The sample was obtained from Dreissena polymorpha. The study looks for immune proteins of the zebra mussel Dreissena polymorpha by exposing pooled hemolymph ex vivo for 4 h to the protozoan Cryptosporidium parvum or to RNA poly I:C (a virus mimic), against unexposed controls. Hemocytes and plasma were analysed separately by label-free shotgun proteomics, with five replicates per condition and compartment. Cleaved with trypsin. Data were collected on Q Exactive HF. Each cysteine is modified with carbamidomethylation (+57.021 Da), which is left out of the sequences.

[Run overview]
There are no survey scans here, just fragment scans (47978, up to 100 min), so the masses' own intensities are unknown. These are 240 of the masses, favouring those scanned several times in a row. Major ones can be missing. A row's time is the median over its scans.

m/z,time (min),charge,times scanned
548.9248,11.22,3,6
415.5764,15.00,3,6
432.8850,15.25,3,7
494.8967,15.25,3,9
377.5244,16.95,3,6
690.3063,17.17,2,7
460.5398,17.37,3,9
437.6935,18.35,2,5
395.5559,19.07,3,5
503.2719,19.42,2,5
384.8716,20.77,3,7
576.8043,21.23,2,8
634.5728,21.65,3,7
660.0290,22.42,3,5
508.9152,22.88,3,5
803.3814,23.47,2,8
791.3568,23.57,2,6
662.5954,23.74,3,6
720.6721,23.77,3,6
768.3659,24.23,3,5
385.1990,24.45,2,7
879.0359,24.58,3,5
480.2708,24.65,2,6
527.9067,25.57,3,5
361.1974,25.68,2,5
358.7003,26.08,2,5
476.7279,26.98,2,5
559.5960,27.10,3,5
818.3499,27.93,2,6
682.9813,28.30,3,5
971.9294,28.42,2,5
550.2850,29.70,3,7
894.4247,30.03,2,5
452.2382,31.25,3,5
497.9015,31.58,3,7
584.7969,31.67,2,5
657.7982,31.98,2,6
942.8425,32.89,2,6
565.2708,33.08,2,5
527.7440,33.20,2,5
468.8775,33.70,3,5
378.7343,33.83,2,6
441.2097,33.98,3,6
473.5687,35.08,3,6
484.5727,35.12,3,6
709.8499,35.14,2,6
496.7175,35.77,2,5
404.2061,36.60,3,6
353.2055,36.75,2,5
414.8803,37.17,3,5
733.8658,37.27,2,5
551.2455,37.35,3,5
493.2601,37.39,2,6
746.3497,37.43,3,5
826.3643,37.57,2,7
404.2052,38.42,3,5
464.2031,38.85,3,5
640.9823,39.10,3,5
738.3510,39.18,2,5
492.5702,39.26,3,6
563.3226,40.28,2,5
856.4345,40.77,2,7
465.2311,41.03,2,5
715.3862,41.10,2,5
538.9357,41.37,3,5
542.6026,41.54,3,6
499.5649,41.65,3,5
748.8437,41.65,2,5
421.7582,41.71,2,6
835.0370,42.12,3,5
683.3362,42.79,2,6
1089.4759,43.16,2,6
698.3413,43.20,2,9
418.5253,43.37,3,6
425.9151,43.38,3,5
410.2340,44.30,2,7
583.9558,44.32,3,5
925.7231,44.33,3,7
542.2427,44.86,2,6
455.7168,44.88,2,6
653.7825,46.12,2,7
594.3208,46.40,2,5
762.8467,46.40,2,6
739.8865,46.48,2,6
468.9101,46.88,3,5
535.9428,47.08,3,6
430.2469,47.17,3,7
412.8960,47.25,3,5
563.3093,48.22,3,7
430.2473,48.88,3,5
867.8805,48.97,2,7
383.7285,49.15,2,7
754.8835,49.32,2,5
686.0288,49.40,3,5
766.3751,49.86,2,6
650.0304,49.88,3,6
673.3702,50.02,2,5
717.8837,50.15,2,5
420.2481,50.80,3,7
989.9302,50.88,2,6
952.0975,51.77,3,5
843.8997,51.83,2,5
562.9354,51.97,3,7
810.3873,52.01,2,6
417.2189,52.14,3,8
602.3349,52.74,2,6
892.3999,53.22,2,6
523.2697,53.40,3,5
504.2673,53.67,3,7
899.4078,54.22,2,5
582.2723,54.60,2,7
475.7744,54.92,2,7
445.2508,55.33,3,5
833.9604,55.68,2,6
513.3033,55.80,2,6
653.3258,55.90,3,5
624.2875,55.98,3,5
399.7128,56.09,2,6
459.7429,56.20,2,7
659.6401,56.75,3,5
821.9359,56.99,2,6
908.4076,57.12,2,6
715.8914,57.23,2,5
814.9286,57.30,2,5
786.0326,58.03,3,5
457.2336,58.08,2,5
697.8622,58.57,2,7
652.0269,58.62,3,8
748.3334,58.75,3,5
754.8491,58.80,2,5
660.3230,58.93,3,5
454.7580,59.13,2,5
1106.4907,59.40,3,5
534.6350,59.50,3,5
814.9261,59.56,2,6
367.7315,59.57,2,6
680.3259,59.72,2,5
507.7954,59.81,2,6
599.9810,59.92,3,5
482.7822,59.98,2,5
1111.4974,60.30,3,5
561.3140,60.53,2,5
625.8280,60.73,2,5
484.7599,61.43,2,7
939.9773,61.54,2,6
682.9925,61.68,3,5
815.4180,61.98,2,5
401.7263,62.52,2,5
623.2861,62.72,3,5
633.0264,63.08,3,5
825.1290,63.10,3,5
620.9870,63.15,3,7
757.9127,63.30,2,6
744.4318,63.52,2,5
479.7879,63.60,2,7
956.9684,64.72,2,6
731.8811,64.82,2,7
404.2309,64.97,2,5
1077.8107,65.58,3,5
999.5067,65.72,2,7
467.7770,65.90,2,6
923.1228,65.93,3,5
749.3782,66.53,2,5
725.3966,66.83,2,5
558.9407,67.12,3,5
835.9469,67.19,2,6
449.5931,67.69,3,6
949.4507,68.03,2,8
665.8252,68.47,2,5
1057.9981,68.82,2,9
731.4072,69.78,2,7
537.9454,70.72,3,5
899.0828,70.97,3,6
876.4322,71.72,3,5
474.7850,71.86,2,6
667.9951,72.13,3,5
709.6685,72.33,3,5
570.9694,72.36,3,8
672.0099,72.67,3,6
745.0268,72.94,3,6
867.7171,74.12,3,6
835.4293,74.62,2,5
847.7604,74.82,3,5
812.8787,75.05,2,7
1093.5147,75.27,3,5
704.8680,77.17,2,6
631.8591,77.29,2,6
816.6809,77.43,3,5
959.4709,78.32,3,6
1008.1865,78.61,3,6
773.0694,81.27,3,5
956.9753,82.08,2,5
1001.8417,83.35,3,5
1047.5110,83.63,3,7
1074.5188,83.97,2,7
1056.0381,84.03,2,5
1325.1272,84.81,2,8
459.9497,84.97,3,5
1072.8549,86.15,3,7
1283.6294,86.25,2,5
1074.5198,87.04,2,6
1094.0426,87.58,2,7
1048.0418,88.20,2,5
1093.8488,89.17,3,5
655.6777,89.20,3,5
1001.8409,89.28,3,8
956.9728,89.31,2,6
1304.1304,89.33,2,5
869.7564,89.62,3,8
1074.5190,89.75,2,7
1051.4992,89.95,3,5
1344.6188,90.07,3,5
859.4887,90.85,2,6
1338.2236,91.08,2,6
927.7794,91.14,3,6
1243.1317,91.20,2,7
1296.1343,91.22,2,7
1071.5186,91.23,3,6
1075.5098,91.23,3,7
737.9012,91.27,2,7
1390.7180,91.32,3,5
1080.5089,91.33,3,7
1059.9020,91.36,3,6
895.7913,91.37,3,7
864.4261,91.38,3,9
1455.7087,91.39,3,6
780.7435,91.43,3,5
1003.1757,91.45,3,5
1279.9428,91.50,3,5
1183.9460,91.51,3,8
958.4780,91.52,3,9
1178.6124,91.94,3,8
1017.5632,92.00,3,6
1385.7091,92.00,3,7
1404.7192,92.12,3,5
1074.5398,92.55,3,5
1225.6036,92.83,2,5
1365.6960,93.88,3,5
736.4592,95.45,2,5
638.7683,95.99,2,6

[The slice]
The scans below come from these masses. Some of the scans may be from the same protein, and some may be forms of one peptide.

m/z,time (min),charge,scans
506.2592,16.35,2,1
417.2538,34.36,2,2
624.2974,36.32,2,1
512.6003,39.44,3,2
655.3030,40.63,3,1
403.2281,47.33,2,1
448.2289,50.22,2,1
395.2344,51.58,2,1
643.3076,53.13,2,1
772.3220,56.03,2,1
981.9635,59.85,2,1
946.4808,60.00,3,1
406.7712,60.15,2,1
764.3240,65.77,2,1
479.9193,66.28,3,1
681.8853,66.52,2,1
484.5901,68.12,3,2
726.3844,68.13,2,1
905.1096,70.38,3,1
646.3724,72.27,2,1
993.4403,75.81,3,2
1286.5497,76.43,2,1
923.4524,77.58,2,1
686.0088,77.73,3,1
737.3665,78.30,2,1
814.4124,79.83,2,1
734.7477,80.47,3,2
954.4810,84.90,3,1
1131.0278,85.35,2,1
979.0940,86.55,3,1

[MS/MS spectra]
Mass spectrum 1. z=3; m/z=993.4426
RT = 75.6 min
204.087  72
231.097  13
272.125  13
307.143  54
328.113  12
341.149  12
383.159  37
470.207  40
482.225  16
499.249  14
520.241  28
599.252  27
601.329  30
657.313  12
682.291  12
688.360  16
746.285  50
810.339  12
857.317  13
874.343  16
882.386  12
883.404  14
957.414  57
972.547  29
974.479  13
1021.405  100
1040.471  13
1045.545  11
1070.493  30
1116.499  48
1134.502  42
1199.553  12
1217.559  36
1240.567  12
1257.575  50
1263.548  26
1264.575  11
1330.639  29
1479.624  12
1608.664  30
Fragment matches: 307.143 (y2 +CK); 470.207 (y3 +Y); 599.252 (y4 +E); 746.285 (y5 +M(ox)); 874.343 (y6 +Q); 1021.405 (y7 +F); 1134.502 (y8 +I); 1263.548 (y9 +E); 1479.624 (y11 +DT); 1608.664 (y12 +E); 499.249 (b5); 657.313 (b7 +SA); 1257.575 (b13); 682.291 (y5-CH4SO); 857.317 (y6-NH3); 957.414 (y7-CH4SO); 1070.493 (y8-CH4SO); 1116.499 (y8-H2O); 383.159 (b4-NH3); 482.225 (b5-NH3); 882.386 (b9-NH3); 1040.471 (b11-NH3); 1240.567 (b13-NH3); 231.097 (TE internal); 272.125 (GVD internal)
Rank 1: QGVDVSANQSAAEIEDTEIFQM(ox)EYCK (confident)

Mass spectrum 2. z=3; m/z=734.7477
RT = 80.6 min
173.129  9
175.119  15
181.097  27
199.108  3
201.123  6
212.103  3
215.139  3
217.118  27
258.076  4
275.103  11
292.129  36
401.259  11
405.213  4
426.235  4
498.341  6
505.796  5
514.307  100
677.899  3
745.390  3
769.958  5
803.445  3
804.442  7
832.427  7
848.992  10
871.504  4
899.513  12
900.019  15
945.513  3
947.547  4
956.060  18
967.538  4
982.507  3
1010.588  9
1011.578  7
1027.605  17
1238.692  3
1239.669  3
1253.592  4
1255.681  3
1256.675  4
Fragment matches: 175.119 (y1 +R); 498.341 (y4 +PLL); 401.259 (y6++ +FR); 1027.605 (y8 +PE); 514.307 (y8++); 677.899 (y11++ +VID); 769.958 (y13++ +AL); 848.992 (y15++ +GT); 899.513 (y16++ +T); 956.060 (y17++ +L); 292.129 (b2 +YQ); 405.213 (b3 +L); 1010.588 (y8-NH3); 505.796 (y8-NH3++); 1238.692 (y10-NH3); 947.547 (y17-NH3++); 1011.578 (y18-NH3++); 275.103 (b2-NH3); 215.139 (LT internal); 900.019 (y16++ iso1)
Rank 1: YQLTGTALVIDPEFRPLLR (confident)

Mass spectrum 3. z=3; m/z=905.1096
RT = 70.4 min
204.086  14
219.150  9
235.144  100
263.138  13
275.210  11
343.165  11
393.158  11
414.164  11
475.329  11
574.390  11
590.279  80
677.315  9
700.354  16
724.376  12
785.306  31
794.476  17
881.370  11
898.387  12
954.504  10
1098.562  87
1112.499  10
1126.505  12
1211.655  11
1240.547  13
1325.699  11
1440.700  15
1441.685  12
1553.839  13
Fragment matches: 275.210 (y2 +KK); 475.329 (y4 +SL); 574.390 (y5 +V); 794.476 (y7 +GY); 954.504 (y8 +C); 1098.562 (y10 +GS); 1211.655 (y11 +I); 1325.699 (y12 +N); 1440.700 (y13 +D); 263.138 (b2 +YV); 235.144 (a2); 414.164 (PSND internal)
Rank 1: YVPSNDDQQLLDNIGSCGYVSLKK (probable)

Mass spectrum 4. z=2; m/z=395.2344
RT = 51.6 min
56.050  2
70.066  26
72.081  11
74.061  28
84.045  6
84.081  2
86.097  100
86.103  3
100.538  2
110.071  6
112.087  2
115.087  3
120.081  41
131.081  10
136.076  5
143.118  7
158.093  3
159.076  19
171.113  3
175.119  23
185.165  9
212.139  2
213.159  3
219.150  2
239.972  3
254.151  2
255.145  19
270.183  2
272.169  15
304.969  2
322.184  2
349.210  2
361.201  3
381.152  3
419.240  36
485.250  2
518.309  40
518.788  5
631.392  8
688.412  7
Fragment matches: 175.119 (y1 +R); 272.169 (y2 +P); 419.240 (y3 +F); 518.309 (y4 +V); 631.392 (y5 +L); 688.412 (y6 +G); 159.076 (b2 +TG); 158.093 (y1-NH3); 255.145 (y2-NH3); 254.151 (b3-H2O); 74.061 (a1); 131.081 (a2); 143.118 (GL-CO internal); 171.113 (GL internal); 185.165 (LV-CO internal); 213.159 (LV internal); 270.183 (GLV internal); 70.066 (imm P); 72.081 (imm V); 86.097 (imm L/I); 112.087 (imm R-NH3); 120.081 (imm F)
Rank 1: TGLVFPR (confident)

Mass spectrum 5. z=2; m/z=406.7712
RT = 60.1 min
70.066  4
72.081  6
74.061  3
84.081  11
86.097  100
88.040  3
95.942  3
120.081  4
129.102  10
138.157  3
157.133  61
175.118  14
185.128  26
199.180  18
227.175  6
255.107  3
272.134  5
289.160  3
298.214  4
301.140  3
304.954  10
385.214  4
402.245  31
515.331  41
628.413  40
Fragment matches: 175.118 (y1 +R); 289.160 (y2 +N); 402.245 (y3 +L); 515.331 (y4 +L); 628.413 (y5 +L); 185.128 (b2 +AL); 298.214 (b3 +L); 272.134 (y2-NH3); 385.214 (y3-NH3); 157.133 (a2); 199.180 (LL-CO internal); 227.175 (LL internal); 86.097 (imm L/I)
Rank 1: ALLLLNR (confident)

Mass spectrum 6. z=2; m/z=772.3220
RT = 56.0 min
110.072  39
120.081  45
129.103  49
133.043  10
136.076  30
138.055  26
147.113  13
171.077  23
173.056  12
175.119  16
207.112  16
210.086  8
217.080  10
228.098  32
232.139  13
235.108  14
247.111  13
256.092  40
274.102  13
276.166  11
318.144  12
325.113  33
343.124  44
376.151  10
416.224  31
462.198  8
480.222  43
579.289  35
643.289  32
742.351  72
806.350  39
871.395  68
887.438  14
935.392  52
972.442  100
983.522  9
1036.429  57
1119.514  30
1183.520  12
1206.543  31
Fragment matches: 175.119 (y1 +R); 276.166 (y2 +T); 480.222 (y4 +GM(ox)); 643.289 (y5 +Y); 806.350 (y6 +Y); 935.392 (y7 +E); 1036.429 (y8 +T); 173.056 (b2 +DG); 274.102 (b3 +T); 416.224 (y4-CH4SO); 579.289 (y5-CH4SO); 742.351 (y6-CH4SO); 871.395 (y7-CH4SO); 972.442 (y8-CH4SO); 1119.514 (y9-CH4SO); 1206.543 (y10-CH4SO); 256.092 (b3-H2O); 343.124 (b4-H2O); 120.081 (imm F); 136.076 (imm Y)
Rank 1: DGTSFTEYYGM(ox)TR (confident)

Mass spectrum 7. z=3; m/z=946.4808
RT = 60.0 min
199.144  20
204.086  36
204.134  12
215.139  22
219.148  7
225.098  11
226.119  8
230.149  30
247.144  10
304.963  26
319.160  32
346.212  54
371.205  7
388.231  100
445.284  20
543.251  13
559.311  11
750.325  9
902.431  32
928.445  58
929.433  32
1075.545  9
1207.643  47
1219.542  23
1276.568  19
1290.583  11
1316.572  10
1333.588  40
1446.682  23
Fragment matches: 204.134 (y2 +GK); 319.160 (y3 +N(deam)); 543.251 (y5 +SH); 1207.643 (y11); 1075.545 (y19++); 215.139 (b2 +TI); 559.311 (b5 +TKD)
Rank 1: TITKDELFTIEDSHPQVQIVSHN(deam)GK (probable)

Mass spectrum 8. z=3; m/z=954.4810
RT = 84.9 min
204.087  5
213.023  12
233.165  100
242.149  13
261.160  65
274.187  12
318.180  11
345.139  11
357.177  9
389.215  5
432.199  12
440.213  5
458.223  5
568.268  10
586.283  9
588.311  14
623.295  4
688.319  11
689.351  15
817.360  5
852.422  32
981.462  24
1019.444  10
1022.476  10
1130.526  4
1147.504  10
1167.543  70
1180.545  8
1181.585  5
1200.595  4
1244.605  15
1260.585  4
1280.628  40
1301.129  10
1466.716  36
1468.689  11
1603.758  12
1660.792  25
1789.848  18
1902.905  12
Fragment matches: 274.187 (y2 +VR); 588.311 (y5 +GQE); 689.351 (y6 +T); 852.422 (y7 +Y); 981.462 (y8 +E); 1167.543 (y9 +W); 1280.628 (y10 +I); 1466.716 (y11 +W); 1603.758 (y12 +H); 1660.792 (y13 +G); 1789.848 (y14 +E); 1902.905 (y15 +I); 1244.605 (y21++); 1301.129 (y22++ +L); 261.160 (b2 +IF); 233.165 (a2); 242.149 (QL internal); 318.180 (FLG internal); 345.139 (TDQ internal); 357.177 (DQL internal); 458.223 (TDQL internal)
Rank 1: IFLGATDQLIEGHWIWEYTGQEVR (confident)

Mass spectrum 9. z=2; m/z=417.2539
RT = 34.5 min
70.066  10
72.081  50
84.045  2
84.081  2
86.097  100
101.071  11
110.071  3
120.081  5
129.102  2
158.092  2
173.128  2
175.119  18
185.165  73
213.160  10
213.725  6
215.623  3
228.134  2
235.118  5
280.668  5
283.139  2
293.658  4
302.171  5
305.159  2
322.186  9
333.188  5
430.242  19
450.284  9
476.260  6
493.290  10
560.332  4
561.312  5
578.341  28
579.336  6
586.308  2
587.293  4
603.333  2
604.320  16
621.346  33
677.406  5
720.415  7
Fragment matches: 175.119 (y1 +R); 322.186 (y2 +F); 621.346 (y5 +KGN); 720.415 (y6 +V); 213.160 (b2 +IV); 158.092 (y1-NH3); 305.159 (y2-NH3); 604.320 (y5-NH3); 185.165 (a2); 72.081 (imm V); 84.081 (imm K-NH3); 86.097 (imm L/I); 120.081 (imm F)
Rank 1: IVKGNFR (unlikely); LVKGNFR (unlikely)
The sequence fits with Ile and with Leu.

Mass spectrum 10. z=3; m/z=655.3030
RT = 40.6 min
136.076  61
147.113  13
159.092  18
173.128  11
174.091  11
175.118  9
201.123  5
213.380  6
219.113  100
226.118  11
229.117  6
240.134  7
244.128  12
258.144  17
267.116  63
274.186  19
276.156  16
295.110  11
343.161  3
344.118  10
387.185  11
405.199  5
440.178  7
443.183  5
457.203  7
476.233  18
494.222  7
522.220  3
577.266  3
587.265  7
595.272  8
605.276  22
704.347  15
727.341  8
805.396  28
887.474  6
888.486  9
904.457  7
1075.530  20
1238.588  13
Fragment matches: 147.113 (y1 +K); 276.156 (y2 +E); 405.199 (y3 +E); 476.233 (y4 +A); 605.276 (y5 +E); 704.347 (y6 +V); 805.396 (y7 +T); 904.457 (y8 +V); 1075.530 (y10 +GN); 1238.588 (y11 +Y); 295.110 (b2 +YM); 258.144 (y2-H2O); 387.185 (y3-H2O); 587.265 (y5-H2O); 522.220 (b9-NH3++); 267.116 (a2); 173.128 (VT-CO internal); 201.123 (VT internal); 229.117 (VE internal); 244.128 (DK internal); 494.222 (SDKY internal); 136.076 (imm Y)
Rank 1: YMTSDKYGNVTVEAEEK (confident)

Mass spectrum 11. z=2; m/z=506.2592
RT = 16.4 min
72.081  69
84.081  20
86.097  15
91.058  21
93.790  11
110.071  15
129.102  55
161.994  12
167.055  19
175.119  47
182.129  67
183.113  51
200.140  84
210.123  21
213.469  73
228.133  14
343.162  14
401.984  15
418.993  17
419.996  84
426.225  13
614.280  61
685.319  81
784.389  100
Fragment matches: 175.119 (y1 +R); 426.225 (y3 +NH); 614.280 (y5 +GM); 685.319 (y6 +A); 343.162 (y6++); 784.389 (y7 +V); 228.133 (b2 +QV); 210.123 (b2-H2O); 200.140 (a2); 72.081 (imm V); 110.071 (imm H)
Rank 1: QVVAGMNHR (probable)

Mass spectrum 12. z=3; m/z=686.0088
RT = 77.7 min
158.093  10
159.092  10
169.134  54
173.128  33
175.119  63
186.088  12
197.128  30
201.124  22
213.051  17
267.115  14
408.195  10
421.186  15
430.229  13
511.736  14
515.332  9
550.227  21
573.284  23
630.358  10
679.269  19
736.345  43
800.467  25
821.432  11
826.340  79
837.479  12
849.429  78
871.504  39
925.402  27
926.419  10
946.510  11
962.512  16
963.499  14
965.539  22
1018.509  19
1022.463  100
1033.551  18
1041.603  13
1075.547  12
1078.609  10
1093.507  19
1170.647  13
Fragment matches: 175.119 (y1 +R); 421.186 (y3 +MD); 550.227 (y4 +E); 679.269 (y5 +E); 826.340 (y6 +F); 925.402 (y7 +V); 1022.463 (y8 +P); 511.736 (y8++); 1093.507 (y9 +A); 573.284 (b5); 736.345 (b6 +Y); 849.429 (b7 +L); 962.512 (b8 +I); 1033.551 (b9 +A); 158.093 (y1-NH3); 821.432 (a7); 169.134 (PV-CO internal); 186.088 (GQ internal); 197.128 (PV internal)
Rank 1: KGQCVYLIAPVFEEMDR with an M+1 precursor (confident)

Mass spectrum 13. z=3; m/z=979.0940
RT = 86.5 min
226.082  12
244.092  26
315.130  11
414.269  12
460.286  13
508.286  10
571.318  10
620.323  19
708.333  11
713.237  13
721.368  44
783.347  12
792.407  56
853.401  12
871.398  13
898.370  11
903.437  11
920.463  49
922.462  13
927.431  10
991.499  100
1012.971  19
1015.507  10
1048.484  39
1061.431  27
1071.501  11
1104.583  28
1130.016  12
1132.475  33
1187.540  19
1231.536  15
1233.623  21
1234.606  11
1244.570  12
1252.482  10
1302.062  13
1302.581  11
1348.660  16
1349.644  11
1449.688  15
Fragment matches: none made
Rank 1: not identified

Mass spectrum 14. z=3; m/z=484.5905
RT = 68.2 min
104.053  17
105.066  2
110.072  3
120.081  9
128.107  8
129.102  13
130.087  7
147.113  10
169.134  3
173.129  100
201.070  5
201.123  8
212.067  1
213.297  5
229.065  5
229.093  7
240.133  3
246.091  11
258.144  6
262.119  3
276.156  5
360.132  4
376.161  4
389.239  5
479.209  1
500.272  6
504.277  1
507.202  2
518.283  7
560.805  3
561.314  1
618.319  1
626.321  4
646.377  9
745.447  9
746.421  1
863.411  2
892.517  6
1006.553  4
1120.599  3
Fragment matches: none made
Rank 1: no confident match

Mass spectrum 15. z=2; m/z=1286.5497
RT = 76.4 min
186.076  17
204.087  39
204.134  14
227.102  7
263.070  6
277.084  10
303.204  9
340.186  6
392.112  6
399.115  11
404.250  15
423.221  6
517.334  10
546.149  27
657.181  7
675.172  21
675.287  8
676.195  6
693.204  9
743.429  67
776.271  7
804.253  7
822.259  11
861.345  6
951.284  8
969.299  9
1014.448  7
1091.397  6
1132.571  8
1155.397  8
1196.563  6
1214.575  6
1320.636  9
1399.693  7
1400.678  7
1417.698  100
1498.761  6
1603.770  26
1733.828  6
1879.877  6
Fragment matches: 204.134 (y2 +GK); 303.204 (y3 +V); 404.250 (y4 +T); 517.334 (y5 +L); 743.429 (y7 +PE); 1132.571 (y10 +CTQ); 1320.636 (y12 +ST); 1417.698 (y13 +P); 1603.770 (y14 +W); 1879.877 (y16 +FE); 693.204 (b6); 969.299 (b8 +FE); 1155.397 (b9 +W); 1399.693 (y13-H2O); 1400.678 (y13-NH3); 399.115 (b4-H2O); 546.149 (b5-H2O); 776.271 (b7-CH4SO); 822.259 (b7-H2O); 1091.397 (b9-CH4SO); 227.102 (PE internal); 263.070 (DM(ox) internal); 277.084 (M(ox)E internal); 340.186 (PEL internal); 392.112 (DM(ox)E internal)
Rank 1: EGDDM(ox)EFEWPSTCTQPELTVGK (probable)

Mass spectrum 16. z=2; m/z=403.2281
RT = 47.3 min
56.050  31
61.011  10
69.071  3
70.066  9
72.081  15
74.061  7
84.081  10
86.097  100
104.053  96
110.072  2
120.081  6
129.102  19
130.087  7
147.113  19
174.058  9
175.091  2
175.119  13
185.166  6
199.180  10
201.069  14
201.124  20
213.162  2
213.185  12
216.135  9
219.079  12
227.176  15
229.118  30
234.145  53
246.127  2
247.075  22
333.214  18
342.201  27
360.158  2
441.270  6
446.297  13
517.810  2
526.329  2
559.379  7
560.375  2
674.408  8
Fragment matches: 147.113 (y1 +K); 234.145 (y2 +S); 333.214 (y3 +V); 446.297 (y4 +L); 559.379 (y5 +I); 674.408 (y6 +D); 247.075 (b2 +MD); 360.158 (b3 +I); 129.102 (y1-H2O); 130.087 (y1-NH3); 216.135 (y2-H2O); 219.079 (a2); 199.180 (IL-CO internal); 201.124 (DI-CO internal); 227.176 (IL internal); 229.118 (DI internal); 342.201 (DIL internal); 441.270 (DILV internal); 72.081 (imm V); 84.081 (imm K-NH3); 86.097 (imm L/I); 104.053 (imm M)
Rank 1: MDILVSK (possible); MDIIVSK (possible)
The sequence fits with Ile and with Leu.

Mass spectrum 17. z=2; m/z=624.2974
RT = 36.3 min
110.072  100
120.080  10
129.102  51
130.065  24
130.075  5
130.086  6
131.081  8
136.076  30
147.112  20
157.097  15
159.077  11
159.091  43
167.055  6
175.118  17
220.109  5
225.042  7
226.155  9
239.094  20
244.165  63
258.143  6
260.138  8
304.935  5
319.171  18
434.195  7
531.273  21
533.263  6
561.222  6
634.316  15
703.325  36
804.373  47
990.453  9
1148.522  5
Fragment matches: 147.112 (y1 +K); 244.165 (y2 +P); 531.273 (y5 +TGE); 703.325 (y7 +GD); 804.373 (y8 +T); 990.453 (y9 +W); 1148.522 (y11 +GT); 157.097 (b2 +VG); 258.143 (b3 +T); 130.086 (y1-NH3); 226.155 (y2-H2O); 129.102 (a2); 131.081 (GT-CO internal); 159.077 (GT internal); 159.091 (imm W)
Rank 1: VGTWTGDTGEPK (confident)

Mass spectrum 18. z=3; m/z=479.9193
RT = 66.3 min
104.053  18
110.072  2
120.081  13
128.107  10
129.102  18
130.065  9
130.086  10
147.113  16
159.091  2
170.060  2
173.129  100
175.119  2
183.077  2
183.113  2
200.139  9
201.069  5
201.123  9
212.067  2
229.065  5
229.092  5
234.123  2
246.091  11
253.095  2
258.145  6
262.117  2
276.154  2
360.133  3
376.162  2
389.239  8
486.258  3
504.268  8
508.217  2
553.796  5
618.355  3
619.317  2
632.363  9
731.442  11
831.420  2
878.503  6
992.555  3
Fragment matches: 147.113 (y1 +K); 276.154 (y2 +E); 389.239 (y3 +L); 504.268 (y4 +D); 632.363 (y5 +K); 731.442 (y6 +V); 878.503 (y7 +F); 992.555 (y8 +N); 553.796 (y9++ +N); 619.317 (y10++ +M); 201.123 (b2 +SI); 129.102 (y1-H2O); 130.086 (y1-NH3); 258.145 (y2-H2O); 486.258 (y4-H2O); 183.113 (b2-H2O); 173.129 (a2); 229.092 (NN internal); 234.123 (NF-CO internal); 246.091 (MN internal); 262.117 (NF internal); 360.133 (MNN internal); 376.162 (NNF internal); 104.053 (imm M); 120.081 (imm F)
Rank 1: SIMNNFVKDLEK (confident)

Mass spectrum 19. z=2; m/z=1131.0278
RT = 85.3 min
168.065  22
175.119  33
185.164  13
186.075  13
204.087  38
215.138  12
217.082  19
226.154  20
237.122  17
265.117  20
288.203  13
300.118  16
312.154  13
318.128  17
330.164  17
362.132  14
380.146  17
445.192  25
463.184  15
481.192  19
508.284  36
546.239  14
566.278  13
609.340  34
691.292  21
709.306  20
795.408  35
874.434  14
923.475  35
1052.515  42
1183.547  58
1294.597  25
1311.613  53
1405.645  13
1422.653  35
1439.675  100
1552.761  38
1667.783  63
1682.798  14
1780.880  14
Fragment matches: 175.119 (y1 +R); 288.203 (y2 +L); 508.284 (y4 +GY); 609.340 (y5 +T); 795.408 (y6 +W); 923.475 (y7 +Q); 1052.515 (y8 +E); 1183.547 (y9 +M); 1311.613 (y10 +Q); 1439.675 (y11 +Q); 1552.761 (y12 +I); 1667.783 (y13 +D); 1780.880 (y14 +L); 265.117 (b2 +YT); 380.146 (b3 +D); 481.192 (b4 +T); 709.306 (b6 +LD); 1294.597 (y10-NH3); 1422.653 (y11-NH3); 362.132 (b3-H2O); 463.184 (b4-H2O); 691.292 (b6-H2O); 237.122 (a2); 215.138 (TL internal); 217.082 (TD internal); 300.118 (TDT-H2O internal); 312.154 (DTL-H2O internal); 318.128 (TDT internal); 330.164 (DTL internal); 445.192 (DTLD internal)
Rank 1: YTDTLDIQQMEQWTGYLR (confident)

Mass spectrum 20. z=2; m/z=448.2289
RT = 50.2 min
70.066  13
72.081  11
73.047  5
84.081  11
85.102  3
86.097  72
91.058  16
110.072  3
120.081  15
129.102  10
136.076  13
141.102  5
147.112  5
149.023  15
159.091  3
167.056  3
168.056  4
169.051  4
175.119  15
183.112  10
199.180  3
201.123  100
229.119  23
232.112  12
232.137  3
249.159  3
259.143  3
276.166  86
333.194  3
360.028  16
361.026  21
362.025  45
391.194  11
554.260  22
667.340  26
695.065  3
Fragment matches: 175.119 (y1 +R); 276.166 (y2 +T); 391.194 (y3 +D); 554.260 (y4 +Y); 667.340 (y5 +L); 229.119 (b2 +DL); 259.143 (y2-NH3); 201.123 (a2); 86.097 (imm L/I); 136.076 (imm Y)
Rank 1: DLLYDTR (probable)

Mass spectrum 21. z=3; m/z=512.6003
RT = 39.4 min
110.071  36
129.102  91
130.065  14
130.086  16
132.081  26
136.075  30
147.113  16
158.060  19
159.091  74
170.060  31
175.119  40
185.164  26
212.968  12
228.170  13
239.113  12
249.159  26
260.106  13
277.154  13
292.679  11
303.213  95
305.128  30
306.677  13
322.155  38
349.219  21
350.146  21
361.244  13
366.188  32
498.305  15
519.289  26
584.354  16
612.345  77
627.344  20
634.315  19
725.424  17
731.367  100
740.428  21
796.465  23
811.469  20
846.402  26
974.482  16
Fragment matches: 175.119 (y1 +R); 303.213 (y2 +K); 519.289 (y4 +TD); 634.315 (y5 +D); 731.367 (y6 +P); 366.188 (y6++); 846.402 (y7 +D); 974.482 (y8 +K); 350.146 (b2 +WY); 322.155 (a2); 228.170 (VK internal); 249.159 (YI-CO internal); 277.154 (YI internal); 136.075 (imm Y); 159.091 (imm W)
Rank 1: WYIVKDPDTDKR (confident)

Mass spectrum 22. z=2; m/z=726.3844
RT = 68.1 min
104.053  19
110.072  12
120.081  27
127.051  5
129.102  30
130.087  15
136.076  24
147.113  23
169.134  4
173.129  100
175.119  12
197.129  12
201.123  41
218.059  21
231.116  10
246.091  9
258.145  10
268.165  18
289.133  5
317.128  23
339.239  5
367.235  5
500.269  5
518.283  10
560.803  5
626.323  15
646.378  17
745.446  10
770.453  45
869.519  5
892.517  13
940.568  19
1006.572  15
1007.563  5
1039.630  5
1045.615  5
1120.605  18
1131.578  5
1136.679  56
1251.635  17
Fragment matches: none made
Rank 1: no peptide assigned

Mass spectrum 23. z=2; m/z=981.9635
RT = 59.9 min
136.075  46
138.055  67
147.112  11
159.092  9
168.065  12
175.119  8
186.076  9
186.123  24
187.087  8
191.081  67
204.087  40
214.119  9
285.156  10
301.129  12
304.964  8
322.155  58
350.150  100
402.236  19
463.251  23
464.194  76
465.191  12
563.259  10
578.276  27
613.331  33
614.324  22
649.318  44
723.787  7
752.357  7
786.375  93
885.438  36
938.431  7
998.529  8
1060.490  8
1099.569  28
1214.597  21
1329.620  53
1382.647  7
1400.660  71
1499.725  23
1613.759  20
Fragment matches: 147.112 (y1 +K); 463.251 (y5); 578.276 (y6 +D); 649.318 (y7 +A); 786.375 (y8 +H); 885.438 (y9 +V); 998.529 (y10 +L); 1099.569 (y11 +T); 1214.597 (y12 +D); 1329.620 (y13 +D); 1400.660 (y14 +A); 1499.725 (y15 +V); 1613.759 (y16 +N); 350.150 (b2 +YW); 464.194 (b3 +N); 563.259 (b4 +V); 1382.647 (y14-H2O); 322.155 (a2); 186.123 (NV-CO internal); 214.119 (NV internal); 285.156 (NVA internal); 301.129 (WN internal); 136.075 (imm Y); 159.092 (imm W)
Rank 1: YWNVADDTLVHADATGSK (confident)

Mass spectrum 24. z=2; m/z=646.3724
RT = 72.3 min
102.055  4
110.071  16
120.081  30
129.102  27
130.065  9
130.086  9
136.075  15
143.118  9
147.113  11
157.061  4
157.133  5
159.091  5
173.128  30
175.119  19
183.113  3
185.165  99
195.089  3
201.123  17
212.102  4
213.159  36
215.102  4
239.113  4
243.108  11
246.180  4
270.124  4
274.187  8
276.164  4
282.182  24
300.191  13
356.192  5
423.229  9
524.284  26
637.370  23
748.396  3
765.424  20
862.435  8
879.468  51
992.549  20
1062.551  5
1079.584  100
Fragment matches: 175.119 (y1 +R); 276.164 (y2 +T); 423.229 (y3 +F); 524.284 (y4 +T); 637.370 (y5 +L); 765.424 (y6 +Q); 879.468 (y7 +N); 992.549 (y8 +I); 1079.584 (y9 +S); 213.159 (b2 +VI); 300.191 (b3 +S); 748.396 (y6-NH3); 862.435 (y7-NH3); 1062.551 (y9-NH3); 282.182 (b3-H2O); 185.165 (a2); 173.128 (IS-CO internal); 183.113 (IS-H2O internal); 201.123 (IS internal); 243.108 (NQ internal); 356.192 (INQ internal); 120.081 (imm F)
Rank 1: VISINQLTFTR (confident)

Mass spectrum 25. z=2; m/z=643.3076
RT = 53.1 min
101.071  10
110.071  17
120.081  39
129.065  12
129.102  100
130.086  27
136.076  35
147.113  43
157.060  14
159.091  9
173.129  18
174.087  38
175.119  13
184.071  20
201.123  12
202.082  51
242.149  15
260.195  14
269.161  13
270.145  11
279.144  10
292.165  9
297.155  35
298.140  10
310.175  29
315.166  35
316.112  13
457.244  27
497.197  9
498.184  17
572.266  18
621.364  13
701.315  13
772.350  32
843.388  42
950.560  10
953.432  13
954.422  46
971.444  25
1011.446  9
Fragment matches: 147.113 (y1 +K); 310.175 (y2 +Y); 457.244 (y3 +F); 572.266 (y4 +D); 701.315 (y5 +E); 772.350 (y6 +A); 843.388 (y7 +A); 971.444 (y8 +Q); 202.082 (b2 +NS); 315.166 (b3 +I); 129.102 (y1-H2O); 130.086 (y1-NH3); 292.165 (y2-H2O); 953.432 (y8-H2O); 954.422 (y8-NH3); 184.071 (b2-H2O); 297.155 (b3-H2O); 298.140 (b3-NH3); 174.087 (a2); 173.129 (SI-CO internal); 201.123 (SI internal); 242.149 (IQ internal); 316.112 (AED internal); 101.071 (imm Q); 120.081 (imm F); 136.076 (imm Y)
Rank 1: NSIQAAEDFYK (confident)

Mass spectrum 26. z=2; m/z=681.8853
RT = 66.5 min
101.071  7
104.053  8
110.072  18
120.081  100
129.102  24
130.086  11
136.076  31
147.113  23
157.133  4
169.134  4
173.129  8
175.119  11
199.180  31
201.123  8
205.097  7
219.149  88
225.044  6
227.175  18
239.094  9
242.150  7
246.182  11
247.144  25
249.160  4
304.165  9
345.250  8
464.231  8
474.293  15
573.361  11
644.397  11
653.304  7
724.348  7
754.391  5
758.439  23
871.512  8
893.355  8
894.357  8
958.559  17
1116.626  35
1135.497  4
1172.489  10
Fragment matches: 147.113 (y1 +K); 246.182 (y2 +V); 345.250 (y3 +V); 474.293 (y4 +E); 573.361 (y5 +V); 644.397 (y6 +A); 758.439 (y7 +N); 958.559 (y9 +SL); 1116.626 (y11 +GT); 247.144 (b2 +VF); 304.165 (b3 +G); 129.102 (y1-H2O); 130.086 (y1-NH3); 219.149 (a2); 173.129 (SL-CO internal); 201.123 (SL internal); 205.097 (FG internal); 120.081 (imm F)
Rank 1: VFGTSLNAVEVVK (confident)
Another precursor seems to contribute: HM(ox)ASPLAM(ox)PSMMFDSMAR/3 at m/z 681.63, with 175.119 (y1); 464.231 (y4); 653.304 (b6); 724.348 (b7); 1172.489 (y10)

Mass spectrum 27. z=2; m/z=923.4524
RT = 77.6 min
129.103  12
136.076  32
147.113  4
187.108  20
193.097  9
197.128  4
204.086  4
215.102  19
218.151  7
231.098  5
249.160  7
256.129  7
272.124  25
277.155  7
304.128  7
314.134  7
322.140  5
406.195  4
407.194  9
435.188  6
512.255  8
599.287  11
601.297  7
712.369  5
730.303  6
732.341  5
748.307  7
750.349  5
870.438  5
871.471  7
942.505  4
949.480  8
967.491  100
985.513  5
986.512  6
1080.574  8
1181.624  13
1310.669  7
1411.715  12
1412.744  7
Fragment matches: 147.113 (y1 +K); 218.151 (y2 +A); 512.255 (y4 +YM); 599.287 (y5 +S); 712.369 (y6 +L); 870.438 (y8 +GT); 967.491 (y9 +P); 1080.574 (y10 +I); 1181.624 (y11 +T); 1310.669 (y12 +E); 1411.715 (y13 +T); 215.102 (b2 +DV); 272.124 (b3 +G); 435.188 (b4 +Y); 129.103 (y1-H2O); 949.480 (y9-H2O); 187.108 (a2); 407.194 (a4); 231.098 (TE internal); 256.129 (PGT internal); 304.128 (GYT-H2O internal); 322.140 (GYT internal); 136.076 (imm Y)
Rank 1: DVGYTETIPGTLSYMAK (confident)

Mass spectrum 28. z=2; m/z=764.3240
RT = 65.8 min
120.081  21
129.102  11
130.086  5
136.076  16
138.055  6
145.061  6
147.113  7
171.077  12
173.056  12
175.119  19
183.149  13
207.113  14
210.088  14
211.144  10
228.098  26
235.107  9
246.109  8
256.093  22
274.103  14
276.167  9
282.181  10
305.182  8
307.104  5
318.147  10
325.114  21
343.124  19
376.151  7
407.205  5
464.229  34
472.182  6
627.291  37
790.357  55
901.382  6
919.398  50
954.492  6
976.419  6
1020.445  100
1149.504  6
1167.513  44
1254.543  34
Relative to scan 6, the neutral mass is about 16.00 Da lighter. Recurring here: scan 6's b2, b3, y1 and y2. Shifted by that mass: scan 6's y4 to 464.229, y5 to 627.291, y6 to 790.357, y7 to 919.398, y8 to 1020.445.
Fragment matches: 175.119 (y1 +R); 276.167 (y2 +T); 407.205 (y3 +M); 464.229 (y4 +G); 627.291 (y5 +Y); 790.357 (y6 +Y); 919.398 (y7 +E); 1020.445 (y8 +T); 1167.513 (y9 +F); 1254.543 (y10 +S); 173.056 (b2 +DG); 274.103 (b3 +T); 901.382 (y7-H2O); 1149.504 (y9-H2O); 256.093 (b3-H2O); 343.124 (b4-H2O); 145.061 (a2); 246.109 (a3); 207.113 (SF-CO internal); 235.107 (SF internal); 120.081 (imm F); 136.076 (imm Y)
Rank 1: DGTSFTEYYGMTR (confident)

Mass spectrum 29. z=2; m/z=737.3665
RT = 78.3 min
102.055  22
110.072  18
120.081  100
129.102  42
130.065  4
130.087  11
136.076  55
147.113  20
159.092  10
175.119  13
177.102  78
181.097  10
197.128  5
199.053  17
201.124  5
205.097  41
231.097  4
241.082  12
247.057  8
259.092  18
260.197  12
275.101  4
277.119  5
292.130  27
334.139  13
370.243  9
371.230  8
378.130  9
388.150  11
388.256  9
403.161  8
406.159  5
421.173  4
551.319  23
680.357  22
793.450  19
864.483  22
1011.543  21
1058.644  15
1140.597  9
Fragment matches: 147.113 (y1 +K); 260.197 (y2 +L); 388.256 (y3 +Q); 551.319 (y4 +Y); 680.357 (y5 +E); 793.450 (y6 +I); 864.483 (y7 +A); 1011.543 (y8 +F); 1140.597 (y9 +E); 205.097 (b2 +GF); 334.139 (b3 +E); 129.102 (y1-H2O); 130.087 (y1-NH3); 370.243 (y3-H2O); 371.230 (y3-NH3); 177.102 (a2); 231.097 (EE-CO internal); 241.082 (EE-H2O internal); 259.092 (EE internal); 277.119 (FE internal); 292.130 (YQ internal); 388.150 (FEE-H2O internal); 403.161 (EYQ-H2O internal); 406.159 (FEE internal); 421.173 (EYQ internal); 102.055 (imm E); 120.081 (imm F); 136.076 (imm Y)
Rank 1: GFEEFAIEYQLK (confident)

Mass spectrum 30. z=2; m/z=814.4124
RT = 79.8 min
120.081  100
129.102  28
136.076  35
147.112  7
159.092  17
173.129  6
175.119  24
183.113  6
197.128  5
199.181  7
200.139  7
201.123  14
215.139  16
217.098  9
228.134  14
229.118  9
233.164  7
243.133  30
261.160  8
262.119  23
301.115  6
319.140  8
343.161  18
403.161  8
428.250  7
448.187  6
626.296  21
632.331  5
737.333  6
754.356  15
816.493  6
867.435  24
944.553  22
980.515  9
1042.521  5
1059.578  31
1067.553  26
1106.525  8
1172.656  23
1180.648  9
Fragment matches: 147.112 (y1 +K); 626.296 (y5); 754.356 (y6 +Q); 867.435 (y7 +L); 980.515 (y8 +L); 1067.553 (y9 +S); 1180.648 (y10 +L); 262.119 (b2 +FN); 319.140 (b3 +G); 448.187 (b4 +E); 129.102 (y1-H2O); 737.333 (y6-NH3); 173.129 (LS-CO internal); 183.113 (LS-H2O internal); 201.123 (LS internal); 215.139 (EL-CO internal); 243.133 (EL internal); 301.115 (NGE internal); 120.081 (imm F)
Rank 1: FNGELSLLQSNFMK (confident)

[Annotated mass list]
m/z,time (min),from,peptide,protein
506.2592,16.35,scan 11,QVVAGMNHR,Cystatin domain-containing protein (A0A9D4MEI8)
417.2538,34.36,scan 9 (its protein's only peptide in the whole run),IVKGNFR (only a guess),"Uncharacterized protein (A0A9D4KLJ9), if the peptide is right (rests on one peptide)"
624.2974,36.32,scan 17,VGTWTGDTGEPK,Phosphotransferase (A0A9D3YWT8)
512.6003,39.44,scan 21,WYIVKDPDTDKR,Secreted protein (A0A9D4RNV3)
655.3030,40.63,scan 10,YMTSDKYGNVTVEAEEK,Fascin (A0A9D4LMM8)
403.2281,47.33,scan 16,MDILVSK (I or L uncertain),Cystatin domain-containing protein (A0A9D4MEI8)
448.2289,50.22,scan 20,DLLYDTR,ABC transmembrane type-1 domain-containing protein (A0A9D4NKT4)
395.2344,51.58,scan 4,TGLVFPR,Secreted protein (A0A9D4RNV3)
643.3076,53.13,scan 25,NSIQAAEDFYK,C-type lectin domain-containing protein (A0A9D4LHW8)
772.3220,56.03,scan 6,DGTSFTEYYGM(ox)TR,Uncharacterized protein (A0A9D4H3H2)
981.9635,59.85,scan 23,YWNVADDTLVHADATGSK,Fascin (A0A9D4LMM8)
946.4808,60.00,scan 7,TITKDELFTIEDSHPQVQIVSHN(deam)GK,Fascin (A0A9D4LMM8)
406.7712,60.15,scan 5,ALLLLNR,ABC transmembrane type-1 domain-containing protein (A0A9D4NKT4)
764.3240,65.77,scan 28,DGTSFTEYYGMTR,Uncharacterized protein (A0A9D4H3H2)
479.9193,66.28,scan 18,SIMNNFVKDLEK,Uncharacterized protein (A0A9D4H3H2)
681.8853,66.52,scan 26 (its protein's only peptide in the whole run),VFGTSLNAVEVVK,Uncharacterized protein (A0A9D4IIJ7) (rests on one peptide)
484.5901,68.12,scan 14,unassigned,-
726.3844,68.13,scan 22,unassigned,-
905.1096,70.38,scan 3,YVPSNDDQQLLDNIGSCGYVSLKK,ABC transmembrane type-1 domain-containing protein (A0A9D4NKT4)
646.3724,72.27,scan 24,VISINQLTFTR,C-type lectin domain-containing protein (A0A9D4LHW8)
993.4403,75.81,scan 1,QGVDVSANQSAAEIEDTEIFQM(ox)EYCK,Fascin (A0A9D4LMM8)
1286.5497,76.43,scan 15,EGDDM(ox)EFEWPSTCTQPELTVGK,Uncharacterized protein (A0A9D4H3H2)
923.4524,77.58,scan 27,DVGYTETIPGTLSYMAK,ABC transmembrane type-1 domain-containing protein (A0A9D4NKT4)
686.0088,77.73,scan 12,KGQCVYLIAPVFEEMDR with an M+1 precursor,ABC transmembrane type-1 domain-containing protein (A0A9D4NKT4)
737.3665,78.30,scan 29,GFEEFAIEYQLK,ABC transmembrane type-1 domain-containing protein (A0A9D4NKT4)
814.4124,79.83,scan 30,FNGELSLLQSNFMK,C-type lectin domain-containing protein (A0A9D4LHW8)
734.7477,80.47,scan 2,YQLTGTALVIDPEFRPLLR,Uncharacterized protein (A0A9D4H3H2)
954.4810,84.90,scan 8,IFLGATDQLIEGHWIWEYTGQEVR,C-type lectin domain-containing protein (A0A9D4LHW8)
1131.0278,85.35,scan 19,YTDTLDIQQMEQWTGYLR,ABC transmembrane type-1 domain-containing protein (A0A9D4NKT4)
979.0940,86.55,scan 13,unassigned,-

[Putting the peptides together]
- Scans 1, 7, 10 and 23: 4 peptides of Fascin (DPMN_023724, A0A9D4LMM8). These scans cover residues 70-86, 245-269, 275-300 and 433-450 of its 494 residues.
- Scans 2, 6, 15, 18 and 28: 4 peptides of Uncharacterized protein (DPMN_128618, A0A9D4H3H2). These scans cover residues 3-24, 32-44 and 47-77 of its 83 residues.
- Scans 3, 5, 12, 19, 20, 27 and 29: 7 peptides of ABC transmembrane type-1 domain-containing protein (DPMN_022706, A0A9D4NKT4). These scans cover residues 120-136, 144-155, 296-302, 382-405, 666-683, 729-745 and 846-852 of its 1374 residues.
- Scans 4 and 21: 2 peptides of Secreted protein (DPMN_039099, A0A9D4RNV3). These scans cover residues 37-43 and 67-78 of its 150 residues.
- Scans 8, 24, 25 and 30: 4 peptides of C-type lectin domain-containing protein (DPMN_100978, A0A9D4LHW8). These scans cover residues 87-97, 179-192, 206-216 and 272-295 of its 340 residues.
- Scans 11 and 16: 2 peptides of Cystatin domain-containing protein (DPMN_037958, A0A9D4MEI8). These scans cover residues 80-95 of its 123 residues.